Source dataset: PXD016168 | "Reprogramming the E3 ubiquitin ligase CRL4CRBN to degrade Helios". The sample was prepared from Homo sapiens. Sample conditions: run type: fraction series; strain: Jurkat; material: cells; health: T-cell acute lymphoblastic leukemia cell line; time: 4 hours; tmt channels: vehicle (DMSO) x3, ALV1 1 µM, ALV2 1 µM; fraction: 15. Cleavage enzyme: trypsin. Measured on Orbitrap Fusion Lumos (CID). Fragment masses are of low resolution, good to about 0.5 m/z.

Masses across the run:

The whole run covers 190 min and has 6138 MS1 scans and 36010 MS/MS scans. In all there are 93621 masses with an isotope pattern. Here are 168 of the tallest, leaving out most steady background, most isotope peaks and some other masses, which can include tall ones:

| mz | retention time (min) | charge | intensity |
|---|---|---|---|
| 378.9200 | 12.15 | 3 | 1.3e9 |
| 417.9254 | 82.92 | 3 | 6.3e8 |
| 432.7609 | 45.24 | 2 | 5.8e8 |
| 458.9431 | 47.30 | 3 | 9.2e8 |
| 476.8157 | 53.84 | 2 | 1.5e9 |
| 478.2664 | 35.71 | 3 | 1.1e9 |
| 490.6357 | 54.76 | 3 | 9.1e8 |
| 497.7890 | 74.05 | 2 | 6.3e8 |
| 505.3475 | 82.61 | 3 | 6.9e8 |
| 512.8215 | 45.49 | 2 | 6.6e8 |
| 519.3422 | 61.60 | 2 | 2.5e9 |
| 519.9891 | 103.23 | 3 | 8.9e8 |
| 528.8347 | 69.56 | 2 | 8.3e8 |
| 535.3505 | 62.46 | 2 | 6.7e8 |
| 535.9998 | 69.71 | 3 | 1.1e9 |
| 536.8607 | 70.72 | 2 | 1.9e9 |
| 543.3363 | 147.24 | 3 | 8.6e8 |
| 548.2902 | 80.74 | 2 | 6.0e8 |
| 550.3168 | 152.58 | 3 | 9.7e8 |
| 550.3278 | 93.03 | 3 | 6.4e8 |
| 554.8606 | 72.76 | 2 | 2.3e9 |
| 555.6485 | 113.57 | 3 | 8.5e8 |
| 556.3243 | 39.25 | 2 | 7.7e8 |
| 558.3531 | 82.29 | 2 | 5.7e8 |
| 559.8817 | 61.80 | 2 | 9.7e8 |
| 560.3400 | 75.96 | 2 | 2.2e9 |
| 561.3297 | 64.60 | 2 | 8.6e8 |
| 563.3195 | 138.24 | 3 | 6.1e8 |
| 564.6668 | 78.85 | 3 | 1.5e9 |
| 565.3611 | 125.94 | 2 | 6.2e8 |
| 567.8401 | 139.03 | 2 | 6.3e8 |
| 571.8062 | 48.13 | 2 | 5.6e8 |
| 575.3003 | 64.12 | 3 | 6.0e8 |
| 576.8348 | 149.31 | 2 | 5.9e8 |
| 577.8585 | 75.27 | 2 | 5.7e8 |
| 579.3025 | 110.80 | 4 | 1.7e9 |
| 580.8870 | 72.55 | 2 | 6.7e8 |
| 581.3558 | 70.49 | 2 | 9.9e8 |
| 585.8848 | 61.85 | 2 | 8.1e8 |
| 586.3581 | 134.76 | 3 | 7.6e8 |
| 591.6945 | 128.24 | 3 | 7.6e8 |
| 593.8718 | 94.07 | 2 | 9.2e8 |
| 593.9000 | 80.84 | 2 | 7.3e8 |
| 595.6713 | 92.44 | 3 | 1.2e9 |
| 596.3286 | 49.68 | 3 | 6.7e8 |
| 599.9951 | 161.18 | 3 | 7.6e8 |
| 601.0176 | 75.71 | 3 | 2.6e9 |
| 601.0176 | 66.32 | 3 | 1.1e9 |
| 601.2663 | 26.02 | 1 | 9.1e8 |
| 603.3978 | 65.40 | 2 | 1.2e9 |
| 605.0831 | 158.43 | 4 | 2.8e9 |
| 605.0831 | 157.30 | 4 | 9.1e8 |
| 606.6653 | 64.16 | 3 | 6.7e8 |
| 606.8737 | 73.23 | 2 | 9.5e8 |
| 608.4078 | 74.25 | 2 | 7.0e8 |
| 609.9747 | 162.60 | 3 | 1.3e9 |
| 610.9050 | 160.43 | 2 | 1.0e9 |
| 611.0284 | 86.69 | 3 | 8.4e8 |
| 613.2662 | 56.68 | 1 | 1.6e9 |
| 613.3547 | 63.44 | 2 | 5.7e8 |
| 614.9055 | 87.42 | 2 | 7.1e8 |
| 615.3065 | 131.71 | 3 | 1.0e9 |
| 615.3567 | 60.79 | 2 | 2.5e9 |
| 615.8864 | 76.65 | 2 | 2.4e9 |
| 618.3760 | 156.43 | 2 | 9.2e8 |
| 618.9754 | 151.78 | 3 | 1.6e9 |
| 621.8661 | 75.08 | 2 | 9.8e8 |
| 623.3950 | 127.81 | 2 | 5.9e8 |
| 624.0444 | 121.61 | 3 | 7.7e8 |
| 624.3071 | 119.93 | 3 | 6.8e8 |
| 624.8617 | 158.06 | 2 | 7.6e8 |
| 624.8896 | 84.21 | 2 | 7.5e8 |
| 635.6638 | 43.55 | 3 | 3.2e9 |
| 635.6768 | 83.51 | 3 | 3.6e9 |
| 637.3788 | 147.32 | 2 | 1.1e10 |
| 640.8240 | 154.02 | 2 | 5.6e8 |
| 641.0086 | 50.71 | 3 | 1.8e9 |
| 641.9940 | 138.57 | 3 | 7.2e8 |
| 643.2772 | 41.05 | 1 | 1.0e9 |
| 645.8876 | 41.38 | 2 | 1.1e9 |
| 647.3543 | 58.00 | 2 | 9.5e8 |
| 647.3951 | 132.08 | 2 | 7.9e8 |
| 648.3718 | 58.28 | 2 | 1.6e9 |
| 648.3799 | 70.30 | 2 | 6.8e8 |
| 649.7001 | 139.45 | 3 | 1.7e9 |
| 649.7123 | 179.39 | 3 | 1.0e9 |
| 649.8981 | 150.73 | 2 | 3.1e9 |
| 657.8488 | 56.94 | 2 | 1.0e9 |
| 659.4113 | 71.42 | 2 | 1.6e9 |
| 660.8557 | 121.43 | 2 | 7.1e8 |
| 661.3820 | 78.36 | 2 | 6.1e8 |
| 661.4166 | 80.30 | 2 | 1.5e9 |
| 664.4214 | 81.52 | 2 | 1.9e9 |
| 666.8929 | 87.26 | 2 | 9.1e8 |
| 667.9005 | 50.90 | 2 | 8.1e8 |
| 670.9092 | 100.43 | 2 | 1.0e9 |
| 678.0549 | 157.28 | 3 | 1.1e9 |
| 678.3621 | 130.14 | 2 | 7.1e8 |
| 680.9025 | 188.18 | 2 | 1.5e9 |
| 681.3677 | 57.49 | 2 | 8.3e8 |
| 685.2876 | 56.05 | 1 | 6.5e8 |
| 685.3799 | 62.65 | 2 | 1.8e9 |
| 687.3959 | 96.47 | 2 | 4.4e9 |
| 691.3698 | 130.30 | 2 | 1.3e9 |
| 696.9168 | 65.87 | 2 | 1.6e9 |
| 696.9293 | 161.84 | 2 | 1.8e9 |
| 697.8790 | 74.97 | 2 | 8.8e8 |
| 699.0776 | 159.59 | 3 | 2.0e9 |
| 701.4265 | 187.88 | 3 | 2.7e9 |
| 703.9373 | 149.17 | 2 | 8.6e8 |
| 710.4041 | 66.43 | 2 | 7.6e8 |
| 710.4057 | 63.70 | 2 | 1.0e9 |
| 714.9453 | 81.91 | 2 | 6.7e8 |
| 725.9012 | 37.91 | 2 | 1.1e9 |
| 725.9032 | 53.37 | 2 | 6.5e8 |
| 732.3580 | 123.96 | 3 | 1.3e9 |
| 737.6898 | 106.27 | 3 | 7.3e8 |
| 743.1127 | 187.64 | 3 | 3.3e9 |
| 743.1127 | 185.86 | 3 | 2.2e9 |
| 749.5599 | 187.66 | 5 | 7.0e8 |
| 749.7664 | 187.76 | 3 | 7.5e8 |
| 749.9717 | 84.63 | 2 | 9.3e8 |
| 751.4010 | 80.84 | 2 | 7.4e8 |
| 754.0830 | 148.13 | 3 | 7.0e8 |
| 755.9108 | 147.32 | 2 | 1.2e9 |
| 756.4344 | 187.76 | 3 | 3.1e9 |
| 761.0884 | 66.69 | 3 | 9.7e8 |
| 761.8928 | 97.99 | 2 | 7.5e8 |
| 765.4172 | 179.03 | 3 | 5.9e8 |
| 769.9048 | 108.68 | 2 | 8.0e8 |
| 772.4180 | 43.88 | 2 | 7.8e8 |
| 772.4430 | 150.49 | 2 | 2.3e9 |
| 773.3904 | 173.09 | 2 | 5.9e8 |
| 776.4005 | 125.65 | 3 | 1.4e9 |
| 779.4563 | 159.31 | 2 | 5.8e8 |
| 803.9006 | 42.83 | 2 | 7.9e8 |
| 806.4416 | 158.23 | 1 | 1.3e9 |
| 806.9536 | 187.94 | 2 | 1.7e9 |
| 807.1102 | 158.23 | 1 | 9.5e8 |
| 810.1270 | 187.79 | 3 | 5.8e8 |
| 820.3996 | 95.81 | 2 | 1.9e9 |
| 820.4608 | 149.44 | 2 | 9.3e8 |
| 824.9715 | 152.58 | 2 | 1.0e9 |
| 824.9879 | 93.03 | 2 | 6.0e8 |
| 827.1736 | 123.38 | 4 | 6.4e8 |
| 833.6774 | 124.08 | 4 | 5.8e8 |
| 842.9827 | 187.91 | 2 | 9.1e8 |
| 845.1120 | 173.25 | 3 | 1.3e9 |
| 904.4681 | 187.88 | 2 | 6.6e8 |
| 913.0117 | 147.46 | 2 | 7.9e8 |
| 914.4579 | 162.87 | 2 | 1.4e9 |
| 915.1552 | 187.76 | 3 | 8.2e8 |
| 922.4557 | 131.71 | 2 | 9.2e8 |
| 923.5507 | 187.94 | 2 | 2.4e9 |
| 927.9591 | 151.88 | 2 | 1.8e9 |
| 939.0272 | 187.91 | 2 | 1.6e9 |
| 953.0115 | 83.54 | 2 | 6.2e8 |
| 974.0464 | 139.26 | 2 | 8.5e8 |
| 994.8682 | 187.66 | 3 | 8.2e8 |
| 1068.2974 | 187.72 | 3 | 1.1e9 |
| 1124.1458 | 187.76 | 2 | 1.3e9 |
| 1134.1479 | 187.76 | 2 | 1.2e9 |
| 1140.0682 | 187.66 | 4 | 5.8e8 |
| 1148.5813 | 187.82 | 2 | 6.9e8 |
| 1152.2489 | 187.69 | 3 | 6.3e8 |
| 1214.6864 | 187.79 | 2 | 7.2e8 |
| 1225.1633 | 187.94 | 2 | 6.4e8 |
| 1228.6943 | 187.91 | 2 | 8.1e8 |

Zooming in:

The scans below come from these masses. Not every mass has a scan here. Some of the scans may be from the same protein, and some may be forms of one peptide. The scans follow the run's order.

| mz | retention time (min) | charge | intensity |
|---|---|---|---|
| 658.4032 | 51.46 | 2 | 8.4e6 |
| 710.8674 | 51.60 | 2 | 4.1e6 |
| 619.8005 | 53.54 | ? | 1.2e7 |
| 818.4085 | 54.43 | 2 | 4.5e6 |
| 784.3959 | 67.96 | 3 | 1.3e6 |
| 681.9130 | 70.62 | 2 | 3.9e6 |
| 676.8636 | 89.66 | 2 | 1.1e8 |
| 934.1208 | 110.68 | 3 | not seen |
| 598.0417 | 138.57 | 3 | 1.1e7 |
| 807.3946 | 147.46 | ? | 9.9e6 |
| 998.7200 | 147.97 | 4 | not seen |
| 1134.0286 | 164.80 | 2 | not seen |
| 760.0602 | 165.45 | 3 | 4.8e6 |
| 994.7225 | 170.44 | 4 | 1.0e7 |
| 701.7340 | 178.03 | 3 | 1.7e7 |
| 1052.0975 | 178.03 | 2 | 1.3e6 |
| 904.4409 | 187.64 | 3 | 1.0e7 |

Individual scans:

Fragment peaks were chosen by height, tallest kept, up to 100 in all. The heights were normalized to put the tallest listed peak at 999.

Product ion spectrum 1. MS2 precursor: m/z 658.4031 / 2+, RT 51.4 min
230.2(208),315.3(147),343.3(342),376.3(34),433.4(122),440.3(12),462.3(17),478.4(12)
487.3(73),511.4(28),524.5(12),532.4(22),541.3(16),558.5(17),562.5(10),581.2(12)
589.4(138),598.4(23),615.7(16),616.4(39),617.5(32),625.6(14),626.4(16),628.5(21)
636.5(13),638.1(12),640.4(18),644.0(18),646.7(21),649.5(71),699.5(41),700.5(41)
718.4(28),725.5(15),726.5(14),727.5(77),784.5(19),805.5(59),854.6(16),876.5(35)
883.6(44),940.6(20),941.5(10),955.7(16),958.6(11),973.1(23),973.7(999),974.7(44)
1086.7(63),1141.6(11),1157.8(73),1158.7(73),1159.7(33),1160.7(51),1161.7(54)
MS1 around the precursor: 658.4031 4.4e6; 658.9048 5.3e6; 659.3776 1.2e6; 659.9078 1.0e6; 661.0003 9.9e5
Shortlist:
  (tmt)-LPASEGVGK(tmt) [0.99]
Source protein: WD repeat-containing protein 7 (WDR7, Q9Y4E6)
Fragment assignments:
m/z 315.3: a1
m/z 343.3: b1
m/z 376.3: y1
m/z 433.4: y2
m/z 487.3: y8++
m/z 511.4: b3
m/z 532.4: y3
m/z 589.4: y4
m/z 598.4: b4
m/z 649.5: p-H2O++
m/z 699.5: a5
m/z 718.4: y5
m/z 727.5: b5
m/z 784.5: b6
m/z 805.5: y6
m/z 876.5: y7
m/z 883.6: b7
m/z 940.6: b8
m/z 941.5: b8 13C
m/z 973.7: y8
m/z 974.7: y8 13C

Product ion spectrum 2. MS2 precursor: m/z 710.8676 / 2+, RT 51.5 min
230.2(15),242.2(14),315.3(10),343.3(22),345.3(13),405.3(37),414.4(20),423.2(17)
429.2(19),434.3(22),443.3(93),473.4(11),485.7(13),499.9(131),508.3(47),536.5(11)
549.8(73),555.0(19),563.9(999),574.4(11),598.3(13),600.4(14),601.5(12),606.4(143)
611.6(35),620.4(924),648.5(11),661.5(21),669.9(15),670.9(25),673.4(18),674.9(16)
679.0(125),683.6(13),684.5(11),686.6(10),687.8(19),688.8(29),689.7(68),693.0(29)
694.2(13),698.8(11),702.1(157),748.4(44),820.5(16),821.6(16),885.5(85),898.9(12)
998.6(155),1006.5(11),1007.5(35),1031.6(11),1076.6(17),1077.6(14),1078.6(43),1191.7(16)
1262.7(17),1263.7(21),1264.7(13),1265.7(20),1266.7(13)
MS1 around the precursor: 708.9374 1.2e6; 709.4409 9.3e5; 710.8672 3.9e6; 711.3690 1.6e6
Shortlist:
  (tmt)-DGATSSHLQIY [0.99]
Source protein: E3 ubiquitin-protein ligase RNFT1 (RNFT1, Q5M7Z0)
Fragment assignments:
m/z 405.3: y3-H2O
m/z 443.3: b7++
m/z 499.9: b8++
m/z 563.9: b9++
m/z 620.4: b10++
m/z 661.5: b5
m/z 702.1: p-H2O++
m/z 748.4: b6
m/z 885.5: b7
m/z 998.6: b8

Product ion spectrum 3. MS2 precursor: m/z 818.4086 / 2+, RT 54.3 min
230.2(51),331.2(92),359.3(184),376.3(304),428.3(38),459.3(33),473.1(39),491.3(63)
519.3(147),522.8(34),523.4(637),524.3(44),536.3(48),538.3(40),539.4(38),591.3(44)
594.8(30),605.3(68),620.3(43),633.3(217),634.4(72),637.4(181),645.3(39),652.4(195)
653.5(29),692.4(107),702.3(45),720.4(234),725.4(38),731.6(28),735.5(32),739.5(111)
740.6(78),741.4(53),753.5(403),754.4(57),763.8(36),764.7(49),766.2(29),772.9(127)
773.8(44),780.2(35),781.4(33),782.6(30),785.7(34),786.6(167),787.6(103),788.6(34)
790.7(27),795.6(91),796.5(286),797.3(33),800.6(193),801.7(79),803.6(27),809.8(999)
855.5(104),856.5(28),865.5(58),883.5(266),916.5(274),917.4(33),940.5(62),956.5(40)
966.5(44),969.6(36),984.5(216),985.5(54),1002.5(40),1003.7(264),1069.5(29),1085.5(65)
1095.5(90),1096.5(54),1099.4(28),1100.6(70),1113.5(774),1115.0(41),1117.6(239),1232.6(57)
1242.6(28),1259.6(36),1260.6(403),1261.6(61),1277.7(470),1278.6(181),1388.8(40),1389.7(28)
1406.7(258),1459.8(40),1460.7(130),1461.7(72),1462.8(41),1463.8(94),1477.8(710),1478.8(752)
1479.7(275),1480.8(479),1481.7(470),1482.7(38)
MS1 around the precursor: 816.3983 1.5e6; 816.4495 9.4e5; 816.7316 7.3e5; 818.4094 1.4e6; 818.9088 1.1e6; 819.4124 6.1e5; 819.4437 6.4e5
Shortlist:
  (tmt)-EC(cam)NSYTEFK(tmt) [0.99]
Source protein: PR domain zinc finger protein 4 (PRDM4, Q9UKN5)
Fragment assignments:
m/z 331.2: a1
m/z 359.3: b1
m/z 376.3: y1
m/z 491.3: a2
m/z 519.3: b2
m/z 523.4: y2
m/z 524.3: y2 13C
m/z 605.3: a3
m/z 633.3: b3
m/z 652.4: y3
m/z 653.5: y3 13C
m/z 702.3: b4-H2O
m/z 720.4: b4
m/z 735.5: y4-H2O
m/z 753.5: y4
m/z 754.4: y4 13C
m/z 809.8: p-H2O++
m/z 865.5: b5-H2O
m/z 883.5: b5
m/z 916.5: y5
m/z 917.4: y5 13C
m/z 956.5: a6
m/z 966.5: b6-H2O
m/z 984.5: b6
m/z 1003.7: y6
m/z 1085.5: a7
m/z 1095.5: b7-H2O
m/z 1100.6: y7-NH3
m/z 1113.5: b7
m/z 1117.6: y7
m/z 1242.6: b8-H2O
m/z 1259.6: y8-H2O
m/z 1260.6: b8
m/z 1261.6: b8 13C
m/z 1277.7: y8
m/z 1278.6: y8 13C

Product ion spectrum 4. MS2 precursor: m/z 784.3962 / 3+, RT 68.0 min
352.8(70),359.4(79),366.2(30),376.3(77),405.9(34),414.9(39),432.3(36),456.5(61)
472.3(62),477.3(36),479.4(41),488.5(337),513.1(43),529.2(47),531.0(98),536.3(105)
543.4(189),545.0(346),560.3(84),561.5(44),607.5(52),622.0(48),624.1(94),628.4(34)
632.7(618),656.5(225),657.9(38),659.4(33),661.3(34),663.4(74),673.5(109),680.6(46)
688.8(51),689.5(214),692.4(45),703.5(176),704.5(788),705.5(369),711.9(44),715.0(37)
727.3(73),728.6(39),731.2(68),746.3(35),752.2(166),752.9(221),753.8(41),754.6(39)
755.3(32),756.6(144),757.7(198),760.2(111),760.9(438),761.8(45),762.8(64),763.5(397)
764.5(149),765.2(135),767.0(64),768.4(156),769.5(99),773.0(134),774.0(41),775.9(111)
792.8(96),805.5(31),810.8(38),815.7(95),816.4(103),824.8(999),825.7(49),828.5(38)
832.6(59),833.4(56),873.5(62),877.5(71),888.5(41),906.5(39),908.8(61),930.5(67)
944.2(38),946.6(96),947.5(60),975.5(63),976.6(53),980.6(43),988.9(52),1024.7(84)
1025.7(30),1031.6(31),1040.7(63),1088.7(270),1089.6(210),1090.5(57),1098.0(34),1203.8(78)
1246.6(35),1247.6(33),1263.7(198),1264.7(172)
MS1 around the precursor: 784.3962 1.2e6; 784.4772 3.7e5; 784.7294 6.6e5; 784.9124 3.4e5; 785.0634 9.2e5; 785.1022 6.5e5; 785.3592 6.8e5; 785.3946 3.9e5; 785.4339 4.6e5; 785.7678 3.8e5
Shortlist:
  (tmt)-GGHM(ox)SLM(ox)LPGYNQPAC(cam)K(tmt) [0.99]
Source protein: WD repeat-containing protein 7 (WDR7, Q9Y4E6)
Fragment assignments:
m/z 376.3: y1
m/z 488.5: b7++
m/z 536.3: y2
m/z 545.0: b8++
m/z 607.5: y3
m/z 628.4: b4
m/z 632.7: y9++
m/z 703.5: b11++
m/z 704.5: y4
m/z 705.5: y4 13C
m/z 760.2: b12++
m/z 824.8: b13++
m/z 828.5: b6
m/z 832.6: y5
m/z 946.6: y6
m/z 947.5: y6 13C
m/z 975.5: b7
m/z 1088.7: b8
m/z 1089.6: b8 13C
m/z 1263.7: y9
m/z 1264.7: y9 13C

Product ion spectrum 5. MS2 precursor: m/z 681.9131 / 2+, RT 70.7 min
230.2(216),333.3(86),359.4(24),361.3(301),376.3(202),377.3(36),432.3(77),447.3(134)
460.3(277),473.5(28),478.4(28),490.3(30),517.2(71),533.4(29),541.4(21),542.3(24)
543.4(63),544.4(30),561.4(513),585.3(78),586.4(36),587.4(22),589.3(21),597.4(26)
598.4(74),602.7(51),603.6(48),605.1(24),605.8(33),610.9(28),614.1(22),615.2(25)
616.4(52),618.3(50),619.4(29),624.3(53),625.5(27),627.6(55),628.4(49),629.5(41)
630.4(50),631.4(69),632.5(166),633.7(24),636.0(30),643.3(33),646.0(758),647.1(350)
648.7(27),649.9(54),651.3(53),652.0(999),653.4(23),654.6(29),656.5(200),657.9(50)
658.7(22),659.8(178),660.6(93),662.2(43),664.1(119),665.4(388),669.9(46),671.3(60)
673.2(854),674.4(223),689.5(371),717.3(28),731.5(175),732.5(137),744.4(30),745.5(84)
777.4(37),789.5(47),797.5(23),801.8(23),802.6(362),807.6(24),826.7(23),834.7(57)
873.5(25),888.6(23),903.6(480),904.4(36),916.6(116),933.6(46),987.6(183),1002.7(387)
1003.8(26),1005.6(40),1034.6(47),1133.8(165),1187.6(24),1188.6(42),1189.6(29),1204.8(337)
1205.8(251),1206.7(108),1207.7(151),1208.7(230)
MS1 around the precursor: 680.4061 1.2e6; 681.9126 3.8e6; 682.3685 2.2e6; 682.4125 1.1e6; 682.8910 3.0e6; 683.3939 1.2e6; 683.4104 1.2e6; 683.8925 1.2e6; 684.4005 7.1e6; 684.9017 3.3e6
Shortlist:
  (tmt)-MVTLGANAK(tmt) [0.99]
Source protein: E3 ubiquitin-protein ligase TRIM37 (TRIM37, O94972)
Fragment assignments:
m/z 333.3: a1
m/z 359.4: y1-NH3
m/z 361.3: b1
m/z 376.3: y1
m/z 377.3: y1 13C
m/z 432.3: a2
m/z 447.3: y2
m/z 460.3: b2
m/z 533.4: a3
m/z 561.4: y3 or b3
m/z 632.5: y4
m/z 656.5: b4-H2O
m/z 673.2: p-H2O++
m/z 689.5: y5
m/z 731.5: b5
m/z 802.6: y6
m/z 888.6: a7
m/z 903.6: y7
m/z 904.4: y7 13C
m/z 916.6: b7
m/z 987.6: b8
m/z 1002.7: y8
m/z 1003.8: y8 13C

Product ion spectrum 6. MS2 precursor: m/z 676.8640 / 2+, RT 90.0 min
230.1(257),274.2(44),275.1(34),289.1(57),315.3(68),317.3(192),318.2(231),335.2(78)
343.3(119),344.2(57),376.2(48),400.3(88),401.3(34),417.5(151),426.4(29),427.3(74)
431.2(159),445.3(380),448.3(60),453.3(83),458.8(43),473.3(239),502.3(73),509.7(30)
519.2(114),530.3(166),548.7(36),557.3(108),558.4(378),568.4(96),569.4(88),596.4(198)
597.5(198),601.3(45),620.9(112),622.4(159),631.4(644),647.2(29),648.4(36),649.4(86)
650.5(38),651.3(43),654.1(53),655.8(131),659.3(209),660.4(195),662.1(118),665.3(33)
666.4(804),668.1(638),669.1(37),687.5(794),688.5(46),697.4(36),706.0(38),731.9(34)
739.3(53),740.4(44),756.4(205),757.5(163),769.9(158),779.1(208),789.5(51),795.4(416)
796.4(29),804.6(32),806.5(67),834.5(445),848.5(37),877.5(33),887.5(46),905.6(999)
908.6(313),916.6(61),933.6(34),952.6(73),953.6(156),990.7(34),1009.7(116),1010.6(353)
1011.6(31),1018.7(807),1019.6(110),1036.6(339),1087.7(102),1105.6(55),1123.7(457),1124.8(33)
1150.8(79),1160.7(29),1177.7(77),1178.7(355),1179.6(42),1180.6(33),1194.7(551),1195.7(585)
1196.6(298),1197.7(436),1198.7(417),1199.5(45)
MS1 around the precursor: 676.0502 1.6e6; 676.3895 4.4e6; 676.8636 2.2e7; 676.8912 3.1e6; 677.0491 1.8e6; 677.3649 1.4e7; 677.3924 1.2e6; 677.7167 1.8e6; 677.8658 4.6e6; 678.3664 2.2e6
Shortlist:
  (tmt)-SQIEFALC(cam)R [0.99]
Source protein: Endoplasmic reticulum aminopeptidase 1 (ERAP1, Q9NZ08)
Fragment assignments:
m/z 317.3: b1
m/z 318.2: y2-NH3
m/z 335.2: y2
m/z 427.3: b2-H2O
m/z 431.2: y3-NH3
m/z 445.3: b2
m/z 448.3: y3
m/z 502.3: y4-NH3
m/z 519.2: y4
m/z 530.3: a3
m/z 558.4: b3
m/z 648.4: y5-H2O
m/z 649.4: y5-NH3
m/z 650.5: y5-NH3 13C
m/z 666.4: y5
m/z 668.1: p-H2O++
m/z 687.5: b4
m/z 688.5: b4 13C
m/z 795.4: y6
m/z 796.4: y6 13C
m/z 834.5: b5
m/z 877.5: a6
m/z 887.5: b6-H2O
m/z 905.6: b6
m/z 908.6: y7
m/z 1018.7: b7
m/z 1019.6: b7 13C
m/z 1036.6: y8
m/z 1160.7: b8-H2O
m/z 1178.7: b8
m/z 1179.6: b8 13C

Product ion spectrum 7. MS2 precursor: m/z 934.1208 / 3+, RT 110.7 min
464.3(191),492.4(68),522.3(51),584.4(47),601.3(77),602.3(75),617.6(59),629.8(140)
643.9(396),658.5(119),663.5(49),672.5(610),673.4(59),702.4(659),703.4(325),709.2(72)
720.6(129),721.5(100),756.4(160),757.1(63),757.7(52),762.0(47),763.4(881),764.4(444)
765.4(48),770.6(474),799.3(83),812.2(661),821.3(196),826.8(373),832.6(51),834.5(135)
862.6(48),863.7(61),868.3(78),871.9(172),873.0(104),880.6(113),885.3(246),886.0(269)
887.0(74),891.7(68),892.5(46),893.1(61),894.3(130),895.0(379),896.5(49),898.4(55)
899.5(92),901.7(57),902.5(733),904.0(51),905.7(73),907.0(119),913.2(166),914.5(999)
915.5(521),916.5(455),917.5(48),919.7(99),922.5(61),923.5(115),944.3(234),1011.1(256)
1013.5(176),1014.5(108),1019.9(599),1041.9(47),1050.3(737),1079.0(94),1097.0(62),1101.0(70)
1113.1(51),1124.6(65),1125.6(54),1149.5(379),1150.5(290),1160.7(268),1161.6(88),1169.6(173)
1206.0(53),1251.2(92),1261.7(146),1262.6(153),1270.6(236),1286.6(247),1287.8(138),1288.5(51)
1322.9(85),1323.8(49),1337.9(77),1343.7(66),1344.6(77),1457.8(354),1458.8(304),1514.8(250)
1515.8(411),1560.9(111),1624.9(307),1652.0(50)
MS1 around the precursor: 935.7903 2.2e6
Shortlist:
  (tmt)-AYPSDC(cam)PEHGPVTFVPDTPIESR [0.99]
Source protein: PR domain zinc finger protein 4 (PRDM4, Q9UKN5)
Fragment assignments:
m/z 464.3: b2
m/z 584.4: y5-NH3
m/z 601.3: y5
m/z 643.9: b9++
m/z 672.5: b10++
m/z 702.4: y6
m/z 703.4: y6 13C
m/z 720.6: y13-H2O++ or b11++
m/z 763.4: b5
m/z 764.4: b5 13C
m/z 770.6: b12++
m/z 821.3: b13++
m/z 826.8: y15++
m/z 894.3: b14++
m/z 896.5: y8-H2O
m/z 914.5: y8
m/z 915.5: y8 13C
m/z 923.5: b6
m/z 944.3: b15++
m/z 1013.5: y9
m/z 1014.5: y9 13C
m/z 1019.9: y18++
m/z 1050.3: b17++
m/z 1149.5: b8
m/z 1150.5: b8 13C
m/z 1160.7: y10
m/z 1161.6: y10 13C
m/z 1261.7: y11
m/z 1286.6: b9
m/z 1287.8: b9 13C
m/z 1457.8: y13
m/z 1458.8: y13 13C
m/z 1514.8: y14
m/z 1652.0: y15

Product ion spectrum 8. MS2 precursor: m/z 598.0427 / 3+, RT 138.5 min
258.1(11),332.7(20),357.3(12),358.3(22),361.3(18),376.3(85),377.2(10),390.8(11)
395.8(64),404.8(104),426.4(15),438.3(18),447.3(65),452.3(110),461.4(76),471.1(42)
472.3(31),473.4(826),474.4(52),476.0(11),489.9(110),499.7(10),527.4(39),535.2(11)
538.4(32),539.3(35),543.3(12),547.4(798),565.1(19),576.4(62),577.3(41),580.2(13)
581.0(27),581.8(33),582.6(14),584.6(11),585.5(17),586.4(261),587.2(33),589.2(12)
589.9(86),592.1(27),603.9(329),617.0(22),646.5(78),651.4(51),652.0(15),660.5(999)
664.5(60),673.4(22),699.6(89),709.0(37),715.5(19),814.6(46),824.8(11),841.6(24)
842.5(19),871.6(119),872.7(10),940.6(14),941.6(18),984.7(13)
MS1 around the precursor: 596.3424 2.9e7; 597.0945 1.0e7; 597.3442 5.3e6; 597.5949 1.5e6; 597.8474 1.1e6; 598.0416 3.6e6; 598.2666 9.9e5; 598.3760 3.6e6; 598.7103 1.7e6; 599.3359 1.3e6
Shortlist:
  (tmt)-ALIHGSIGDILPK(tmt) [0.99]
Source protein: E3 ubiquitin-protein ligase TRIM37 (TRIM37, O94972)
Fragment assignments:
m/z 332.7: b4++
m/z 376.3: y1
m/z 377.2: y1 13C
m/z 395.8: b6-H2O++
m/z 404.8: b6++
m/z 452.3: b7-H2O++
m/z 461.4: b7++
m/z 473.4: y2
m/z 474.4: y2 13C
m/z 489.9: b8++
m/z 527.4: b3
m/z 538.4: b9-H2O++
m/z 547.4: b9++
m/z 586.4: y3
m/z 587.2: y3 13C
m/z 603.9: b10++
m/z 646.5: b4-H2O
m/z 651.4: b11-H2O++
m/z 660.5: b11++
m/z 664.5: b4
m/z 699.6: y4
m/z 709.0: b12++
m/z 814.6: y5
m/z 871.6: y6
m/z 872.7: y6 13C
m/z 984.7: y7

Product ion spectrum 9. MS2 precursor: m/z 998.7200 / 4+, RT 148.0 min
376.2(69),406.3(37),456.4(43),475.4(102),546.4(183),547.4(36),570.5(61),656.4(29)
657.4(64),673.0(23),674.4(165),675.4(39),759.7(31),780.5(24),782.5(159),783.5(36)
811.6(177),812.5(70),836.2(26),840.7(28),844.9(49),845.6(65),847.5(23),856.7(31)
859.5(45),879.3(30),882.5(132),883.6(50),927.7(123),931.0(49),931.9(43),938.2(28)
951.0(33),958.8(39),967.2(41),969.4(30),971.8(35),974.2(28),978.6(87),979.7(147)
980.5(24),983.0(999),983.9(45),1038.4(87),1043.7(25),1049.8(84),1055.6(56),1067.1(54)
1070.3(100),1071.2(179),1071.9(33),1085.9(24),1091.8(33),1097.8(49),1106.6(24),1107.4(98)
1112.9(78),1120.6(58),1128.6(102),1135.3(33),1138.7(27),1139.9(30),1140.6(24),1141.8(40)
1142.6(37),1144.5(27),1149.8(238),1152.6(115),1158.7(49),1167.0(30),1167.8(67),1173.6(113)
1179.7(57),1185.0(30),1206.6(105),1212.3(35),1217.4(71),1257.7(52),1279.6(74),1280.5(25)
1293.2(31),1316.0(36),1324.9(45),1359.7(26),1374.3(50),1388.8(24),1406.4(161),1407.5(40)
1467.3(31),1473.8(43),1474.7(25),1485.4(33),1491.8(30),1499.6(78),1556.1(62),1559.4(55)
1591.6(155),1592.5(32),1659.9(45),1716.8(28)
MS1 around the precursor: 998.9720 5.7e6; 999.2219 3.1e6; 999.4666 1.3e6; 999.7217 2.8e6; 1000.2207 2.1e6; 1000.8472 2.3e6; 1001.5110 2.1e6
Shortlist:
  (tmt)-LINPDGSESGC(cam)GGWGHMM(ox)GDEGSAYWIAHQAVK(tmt) [0.50]
  (tmt)-LINPDGSESGC(cam)GGWGHM(ox)MGDEGSAYWIAHQAVK(tmt) [0.45]
Same sequence; the site is what is uncertain.
Source protein: N-acetyl-D-glucosamine kinase (NAGK, Q9UJ70)
Fragment assignments (best match):
m/z 376.2: y1
m/z 456.4: b2
m/z 475.4: y2
m/z 546.4: y3
m/z 547.4: y3 13C
m/z 570.5: b3
m/z 657.4: y4-NH3
m/z 674.4: y4
m/z 675.4: y4 13C
m/z 782.5: b5
m/z 783.5: b5 13C
m/z 811.6: y5
m/z 812.5: y5 13C
m/z 882.5: y6
m/z 883.6: y6 13C
m/z 927.7: b16++
m/z 978.6: y7-NH3
m/z 1055.6: b8
m/z 1070.3: y17++
m/z 1071.2: y28+++
m/z 1138.7: y18++
m/z 1149.8: b30+++
m/z 1152.6: b20++
m/z 1173.6: b31+++ or y31-H2O+++
m/z 1206.6: b32+++
m/z 1359.7: b11
m/z 1406.4: b25++
m/z 1473.8: b13
m/z 1474.7: b13 13C
m/z 1591.6: b28++
m/z 1716.8: b15

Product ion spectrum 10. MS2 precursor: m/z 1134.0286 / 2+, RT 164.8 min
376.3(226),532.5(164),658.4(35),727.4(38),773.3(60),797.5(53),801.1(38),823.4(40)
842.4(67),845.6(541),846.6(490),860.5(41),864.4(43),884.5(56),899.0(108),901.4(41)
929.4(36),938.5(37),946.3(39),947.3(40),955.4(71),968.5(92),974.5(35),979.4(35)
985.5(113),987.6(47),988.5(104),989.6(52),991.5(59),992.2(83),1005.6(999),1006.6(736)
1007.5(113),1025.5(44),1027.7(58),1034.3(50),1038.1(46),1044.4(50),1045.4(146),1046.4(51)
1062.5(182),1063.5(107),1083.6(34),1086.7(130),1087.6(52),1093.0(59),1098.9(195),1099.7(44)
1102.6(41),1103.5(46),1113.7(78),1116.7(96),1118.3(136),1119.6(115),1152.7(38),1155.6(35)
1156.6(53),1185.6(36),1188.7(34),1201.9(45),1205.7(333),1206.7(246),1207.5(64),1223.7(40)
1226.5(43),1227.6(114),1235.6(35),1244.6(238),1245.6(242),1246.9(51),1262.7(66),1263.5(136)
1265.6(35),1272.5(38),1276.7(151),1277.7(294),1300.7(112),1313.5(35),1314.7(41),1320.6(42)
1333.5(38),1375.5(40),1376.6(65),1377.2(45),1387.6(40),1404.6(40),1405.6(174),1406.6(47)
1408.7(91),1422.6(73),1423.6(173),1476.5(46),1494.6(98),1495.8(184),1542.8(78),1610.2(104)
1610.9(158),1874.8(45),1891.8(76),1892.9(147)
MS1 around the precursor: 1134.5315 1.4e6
Shortlist:
  NEDLWDSMASIC(cam)PTDGVK(tmt) [0.99]
Source protein: Endoplasmic reticulum aminopeptidase 1 (ERAP1, Q9NZ08)
Fragment assignments:
m/z 376.3: y1
m/z 532.5: y3
m/z 658.4: b5
m/z 773.3: b6
m/z 842.4: b7-H2O
m/z 845.6: y6
m/z 860.5: b7
m/z 974.5: b8-NH3
m/z 987.6: y7-H2O
m/z 988.5: y7-NH3
m/z 989.6: y7-NH3 13C
m/z 991.5: b8
m/z 1005.6: y7
m/z 1006.6: y7 13C
m/z 1044.4: b9-H2O
m/z 1045.4: b9-NH3
m/z 1046.4: b9-NH3 13C
m/z 1062.5: b9
m/z 1063.5: b9 13C
m/z 1188.7: y9-NH3
m/z 1205.7: y9
m/z 1206.7: y9 13C
m/z 1244.6: b11-H2O
m/z 1245.6: b11-NH3
m/z 1262.7: b11
m/z 1276.7: y10
m/z 1404.6: b12-H2O
m/z 1405.6: b12-NH3
m/z 1406.6: b12-NH3 13C
m/z 1422.6: b12
m/z 1874.8: b17-NH3
m/z 1891.8: b17

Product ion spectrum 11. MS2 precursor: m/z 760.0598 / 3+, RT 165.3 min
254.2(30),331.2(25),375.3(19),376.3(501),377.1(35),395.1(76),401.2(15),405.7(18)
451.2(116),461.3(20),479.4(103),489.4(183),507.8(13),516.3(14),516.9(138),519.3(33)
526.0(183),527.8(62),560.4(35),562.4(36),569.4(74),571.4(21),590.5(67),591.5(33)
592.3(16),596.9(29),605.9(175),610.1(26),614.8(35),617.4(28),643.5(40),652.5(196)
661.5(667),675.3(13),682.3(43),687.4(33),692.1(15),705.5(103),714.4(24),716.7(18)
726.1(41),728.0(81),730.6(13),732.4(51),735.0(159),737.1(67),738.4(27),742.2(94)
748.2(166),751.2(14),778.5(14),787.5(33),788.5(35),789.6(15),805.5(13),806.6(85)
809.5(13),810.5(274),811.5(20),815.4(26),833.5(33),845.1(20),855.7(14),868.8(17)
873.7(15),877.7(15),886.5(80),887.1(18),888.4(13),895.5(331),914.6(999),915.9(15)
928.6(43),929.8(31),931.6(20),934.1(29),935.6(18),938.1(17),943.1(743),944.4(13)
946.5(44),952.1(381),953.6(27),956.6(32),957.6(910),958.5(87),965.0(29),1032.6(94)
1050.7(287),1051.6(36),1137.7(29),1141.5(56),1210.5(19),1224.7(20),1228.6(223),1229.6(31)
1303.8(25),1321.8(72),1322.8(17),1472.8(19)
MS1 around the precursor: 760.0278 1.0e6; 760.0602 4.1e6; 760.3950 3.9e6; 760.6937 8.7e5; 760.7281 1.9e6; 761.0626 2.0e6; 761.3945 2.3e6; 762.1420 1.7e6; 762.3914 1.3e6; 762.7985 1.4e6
Shortlist:
  (tmt)-SSDYQFPSSPFTDTLK(tmt) [0.99]
Source protein: Protein TASOR (TASOR, Q9UK61)
Fragment assignments:
m/z 376.3: y1
m/z 377.1: y1 13C
m/z 479.4: b6++
m/z 489.4: y2
m/z 519.3: b3
m/z 526.0: y7++
m/z 560.4: y8-H2O++
m/z 562.4: b8-H2O++
m/z 569.4: y8++
m/z 571.4: b8++
m/z 590.5: y3
m/z 591.5: y3 13C
m/z 605.9: b9-H2O++
m/z 614.8: b9++
m/z 652.5: y10-H2O++
m/z 661.5: y10++
m/z 682.3: b4
m/z 705.5: y4
m/z 726.1: y11-H2O++
m/z 728.0: b11-H2O++
m/z 735.0: y11++
m/z 737.1: b11++
m/z 787.5: b12++
m/z 788.5: y5-H2O
m/z 789.6: y5-H2O 13C
m/z 806.6: y5
m/z 810.5: b5
m/z 811.5: b5 13C
m/z 886.5: b14-H2O++
m/z 895.5: b14++
m/z 943.1: b15-H2O++
m/z 952.1: b15++
m/z 953.6: y6
m/z 957.6: b6
m/z 958.5: b6 13C
m/z 1032.6: y7-H2O
m/z 1050.7: y7
m/z 1051.6: y7 13C
m/z 1137.7: y8
m/z 1141.5: b8
m/z 1228.6: b9
m/z 1229.6: b9 13C
m/z 1303.8: y10-H2O
m/z 1321.8: y10
m/z 1322.8: y10 13C
m/z 1472.8: b11

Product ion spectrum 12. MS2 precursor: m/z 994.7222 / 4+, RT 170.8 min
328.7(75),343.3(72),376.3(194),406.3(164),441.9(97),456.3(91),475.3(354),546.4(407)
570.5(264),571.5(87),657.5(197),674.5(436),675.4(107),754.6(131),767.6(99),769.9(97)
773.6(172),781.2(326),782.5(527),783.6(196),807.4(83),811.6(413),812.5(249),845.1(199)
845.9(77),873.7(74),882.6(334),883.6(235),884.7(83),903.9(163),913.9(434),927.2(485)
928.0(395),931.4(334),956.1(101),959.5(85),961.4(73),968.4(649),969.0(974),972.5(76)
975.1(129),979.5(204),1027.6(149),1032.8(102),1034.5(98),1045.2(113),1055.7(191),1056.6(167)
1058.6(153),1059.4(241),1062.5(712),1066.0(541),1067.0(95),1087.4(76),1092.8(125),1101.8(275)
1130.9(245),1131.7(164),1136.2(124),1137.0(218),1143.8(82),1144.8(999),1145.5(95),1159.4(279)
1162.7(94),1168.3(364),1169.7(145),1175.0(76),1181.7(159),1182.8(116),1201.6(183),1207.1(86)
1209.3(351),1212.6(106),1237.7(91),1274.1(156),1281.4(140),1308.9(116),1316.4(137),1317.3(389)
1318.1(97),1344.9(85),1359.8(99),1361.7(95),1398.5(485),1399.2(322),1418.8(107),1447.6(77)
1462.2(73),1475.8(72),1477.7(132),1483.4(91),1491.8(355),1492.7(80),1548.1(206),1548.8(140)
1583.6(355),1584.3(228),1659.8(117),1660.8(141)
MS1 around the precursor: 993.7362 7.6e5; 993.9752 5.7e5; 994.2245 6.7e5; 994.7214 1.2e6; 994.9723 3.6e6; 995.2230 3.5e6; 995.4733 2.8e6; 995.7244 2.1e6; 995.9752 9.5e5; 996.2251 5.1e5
Shortlist:
  (tmt)-LINPDGSESGC(cam)GGWGHMMGDEGSAYWIAHQAVK(tmt) [0.99]
Source protein: N-acetyl-D-glucosamine kinase (NAGK, Q9UJ70)
Fragment assignments:
m/z 343.3: b1
m/z 376.3: y1
m/z 406.3: y5++
m/z 441.9: y6++
m/z 456.3: b2
m/z 475.3: y2
m/z 546.4: y3
m/z 570.5: b3
m/z 571.5: b3 13C
m/z 657.5: y4-NH3
m/z 674.5: y4
m/z 675.4: y4 13C
m/z 782.5: b5
m/z 783.6: b5 13C
m/z 811.6: y5
m/z 812.5: y5 13C
m/z 845.1: y13++
m/z 882.6: y6
m/z 883.6: y6 13C
m/z 1027.6: a8
m/z 1055.7: b8
m/z 1058.6: b18++
m/z 1087.4: b19++
m/z 1144.8: b20++
m/z 1159.4: y19++
m/z 1181.7: y8
m/z 1182.8: y8 13C
m/z 1209.3: b21++
m/z 1237.7: b22++
m/z 1344.9: y9
m/z 1359.8: b11
m/z 1398.5: b25++
m/z 1583.6: b28++
m/z 1659.8: b14
m/z 1660.8: b14 13C

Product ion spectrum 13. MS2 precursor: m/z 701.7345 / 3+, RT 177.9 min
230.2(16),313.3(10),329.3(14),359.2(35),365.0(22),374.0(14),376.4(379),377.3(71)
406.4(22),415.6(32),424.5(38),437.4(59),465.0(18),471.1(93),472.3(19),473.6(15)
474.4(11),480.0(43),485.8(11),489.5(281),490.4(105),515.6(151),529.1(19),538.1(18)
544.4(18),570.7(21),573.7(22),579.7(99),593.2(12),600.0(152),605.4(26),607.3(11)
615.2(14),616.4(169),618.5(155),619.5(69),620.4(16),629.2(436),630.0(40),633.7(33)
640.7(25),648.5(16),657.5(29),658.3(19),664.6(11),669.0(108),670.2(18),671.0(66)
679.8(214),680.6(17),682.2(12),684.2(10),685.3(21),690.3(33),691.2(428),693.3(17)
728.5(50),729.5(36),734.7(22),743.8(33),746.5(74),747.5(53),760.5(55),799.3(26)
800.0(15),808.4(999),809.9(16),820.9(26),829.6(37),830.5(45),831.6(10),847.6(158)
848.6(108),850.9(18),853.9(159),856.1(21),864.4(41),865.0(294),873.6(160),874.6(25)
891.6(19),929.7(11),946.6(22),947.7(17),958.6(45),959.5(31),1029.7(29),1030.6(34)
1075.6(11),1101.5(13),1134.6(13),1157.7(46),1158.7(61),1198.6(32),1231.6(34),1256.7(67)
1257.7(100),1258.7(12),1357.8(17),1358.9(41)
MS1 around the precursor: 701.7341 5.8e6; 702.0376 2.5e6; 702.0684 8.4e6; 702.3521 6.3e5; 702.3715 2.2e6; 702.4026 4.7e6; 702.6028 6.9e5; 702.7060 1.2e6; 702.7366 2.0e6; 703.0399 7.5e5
Shortlist:
  (tmt)-AGWLATEAQVTQELK(tmt) [0.99]
Source protein: Speckle targeted PIP5K1A-regulated poly(A) polymerase (TUT1, Q9H6E5)
Fragment assignments:
m/z 376.4: y1
m/z 377.3: y1 13C
m/z 424.5: y5++
m/z 471.1: b7-H2O++
m/z 480.0: b7++
m/z 489.5: y2
m/z 490.4: y2 13C
m/z 515.6: b8++
m/z 579.7: b9++
m/z 618.5: y3
m/z 619.5: y3 13C
m/z 629.2: b10++
m/z 657.5: b4
m/z 679.8: b11++ or y10-H2O++
m/z 746.5: y4
m/z 830.5: y5-NH3
m/z 831.6: y5-NH3 13C
m/z 847.6: y5
m/z 848.6: y5 13C
m/z 873.6: y13++
m/z 946.6: y6
m/z 958.6: b7
m/z 959.5: b7 13C
m/z 1029.7: b8
m/z 1157.7: b9
m/z 1256.7: b10
m/z 1257.7: y9-NH3
m/z 1258.7: y9-NH3 13C

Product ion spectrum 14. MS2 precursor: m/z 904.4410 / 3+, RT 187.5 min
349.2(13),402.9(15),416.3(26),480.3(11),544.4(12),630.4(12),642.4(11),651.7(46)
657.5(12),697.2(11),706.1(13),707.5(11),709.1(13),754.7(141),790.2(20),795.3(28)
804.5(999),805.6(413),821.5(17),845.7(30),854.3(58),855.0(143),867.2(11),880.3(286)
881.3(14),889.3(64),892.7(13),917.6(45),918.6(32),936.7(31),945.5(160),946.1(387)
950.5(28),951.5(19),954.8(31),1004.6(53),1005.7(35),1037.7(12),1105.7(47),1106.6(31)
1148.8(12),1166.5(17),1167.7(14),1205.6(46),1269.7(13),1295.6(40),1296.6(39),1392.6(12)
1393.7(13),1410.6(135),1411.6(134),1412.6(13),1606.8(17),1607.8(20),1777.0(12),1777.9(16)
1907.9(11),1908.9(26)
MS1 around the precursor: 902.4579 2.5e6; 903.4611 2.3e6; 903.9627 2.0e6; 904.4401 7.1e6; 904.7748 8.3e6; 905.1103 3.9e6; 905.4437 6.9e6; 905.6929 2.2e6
Shortlist:
  (tmt)-WEFEESEEDPVTSIPYQLQR [0.99]
Source protein: Ubiquitin carboxyl-terminal hydrolase 47 (USP47, Q96K76)
Fragment assignments:
m/z 651.7: y11++
m/z 754.7: b10++
m/z 804.5: y6
m/z 805.6: y6 13C
m/z 821.5: b4
m/z 845.7: b12-H2O++
m/z 854.3: b12++
m/z 917.6: y7
m/z 918.6: y7 13C
m/z 945.5: b14-H2O++
m/z 946.1: y16++
m/z 950.5: b5
m/z 951.5: b5 13C
m/z 954.8: b14++
m/z 1004.6: y8
m/z 1005.7: y8 13C
m/z 1105.7: y9
m/z 1106.6: y9 13C
m/z 1166.5: b7
m/z 1167.7: b7 13C
m/z 1295.6: b8
m/z 1296.6: b8 13C
m/z 1410.6: b9
m/z 1411.6: b9 13C
m/z 1606.8: b11
m/z 1607.8: b11 13C
m/z 1907.9: b14

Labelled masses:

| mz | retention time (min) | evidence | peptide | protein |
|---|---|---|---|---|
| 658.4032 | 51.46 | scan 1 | (tmt)-LPASEGVGK(tmt) | WDR7 |
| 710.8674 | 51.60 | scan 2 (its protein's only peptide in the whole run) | (tmt)-DGATSSHLQIY | RNFT1 (rests on one peptide) |
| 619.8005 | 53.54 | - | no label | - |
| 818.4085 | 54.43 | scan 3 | (tmt)-EC(cam)NSYTEFK(tmt) | PRDM4 |
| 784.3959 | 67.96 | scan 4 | (tmt)-GGHM(ox)SLM(ox)LPGYNQPAC(cam)K(tmt) | WDR7 |
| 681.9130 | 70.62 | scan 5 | (tmt)-MVTLGANAK(tmt) | TRIM37 |
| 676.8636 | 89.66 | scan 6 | (tmt)-SQIEFALC(cam)R | ERAP1 |
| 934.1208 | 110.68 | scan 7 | (tmt)-AYPSDC(cam)PEHGPVTFVPDTPIESR | PRDM4 |
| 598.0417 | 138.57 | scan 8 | (tmt)-ALIHGSIGDILPK(tmt) | TRIM37 |
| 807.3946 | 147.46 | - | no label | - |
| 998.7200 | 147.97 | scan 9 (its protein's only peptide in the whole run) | (tmt)-LINPDGSESGC(cam)GGWGHMM(ox)GDEGSAYWIAHQAVK(tmt) (site uncertain) | NAGK (rests on one peptide) |
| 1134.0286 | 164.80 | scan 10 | NEDLWDSMASIC(cam)PTDGVK(tmt) | ERAP1 |
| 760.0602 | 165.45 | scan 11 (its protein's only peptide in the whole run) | (tmt)-SSDYQFPSSPFTDTLK(tmt) | TASOR (rests on one peptide) |
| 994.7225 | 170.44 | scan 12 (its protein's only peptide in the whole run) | (tmt)-LINPDGSESGC(cam)GGWGHMMGDEGSAYWIAHQAVK(tmt) | NAGK (rests on one peptide) |
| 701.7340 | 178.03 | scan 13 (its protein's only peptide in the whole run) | (tmt)-AGWLATEAQVTQELK(tmt) | TUT1 (rests on one peptide) |
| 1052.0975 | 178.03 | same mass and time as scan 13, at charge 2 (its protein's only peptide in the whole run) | (tmt)-AGWLATEAQVTQELK(tmt) | TUT1 (rests on one peptide) |
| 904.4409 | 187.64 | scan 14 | (tmt)-WEFEESEEDPVTSIPYQLQR | USP47 |

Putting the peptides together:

- Scans 1 and 4: 2 peptides of WD repeat-containing protein 7 (WDR7, Q9Y4E6). These scans cover residues 841-857 and 869-877 of its 1490 residues.
- Scans 3 and 7: 2 peptides of PR domain zinc finger protein 4 (PRDM4, Q9UKN5). These scans cover residues 383-405 and 552-560 of its 801 residues.
- Scans 5 and 8: 2 peptides of E3 ubiquitin-protein ligase TRIM37 (TRIM37, O94972). These scans cover residues 812-824 and 855-863 of its 964 residues.
- Scans 6 and 10: 2 peptides of Endoplasmic reticulum aminopeptidase 1 (ERAP1, Q9NZ08). These scans cover residues 475-492 and 799-807 of its 941 residues.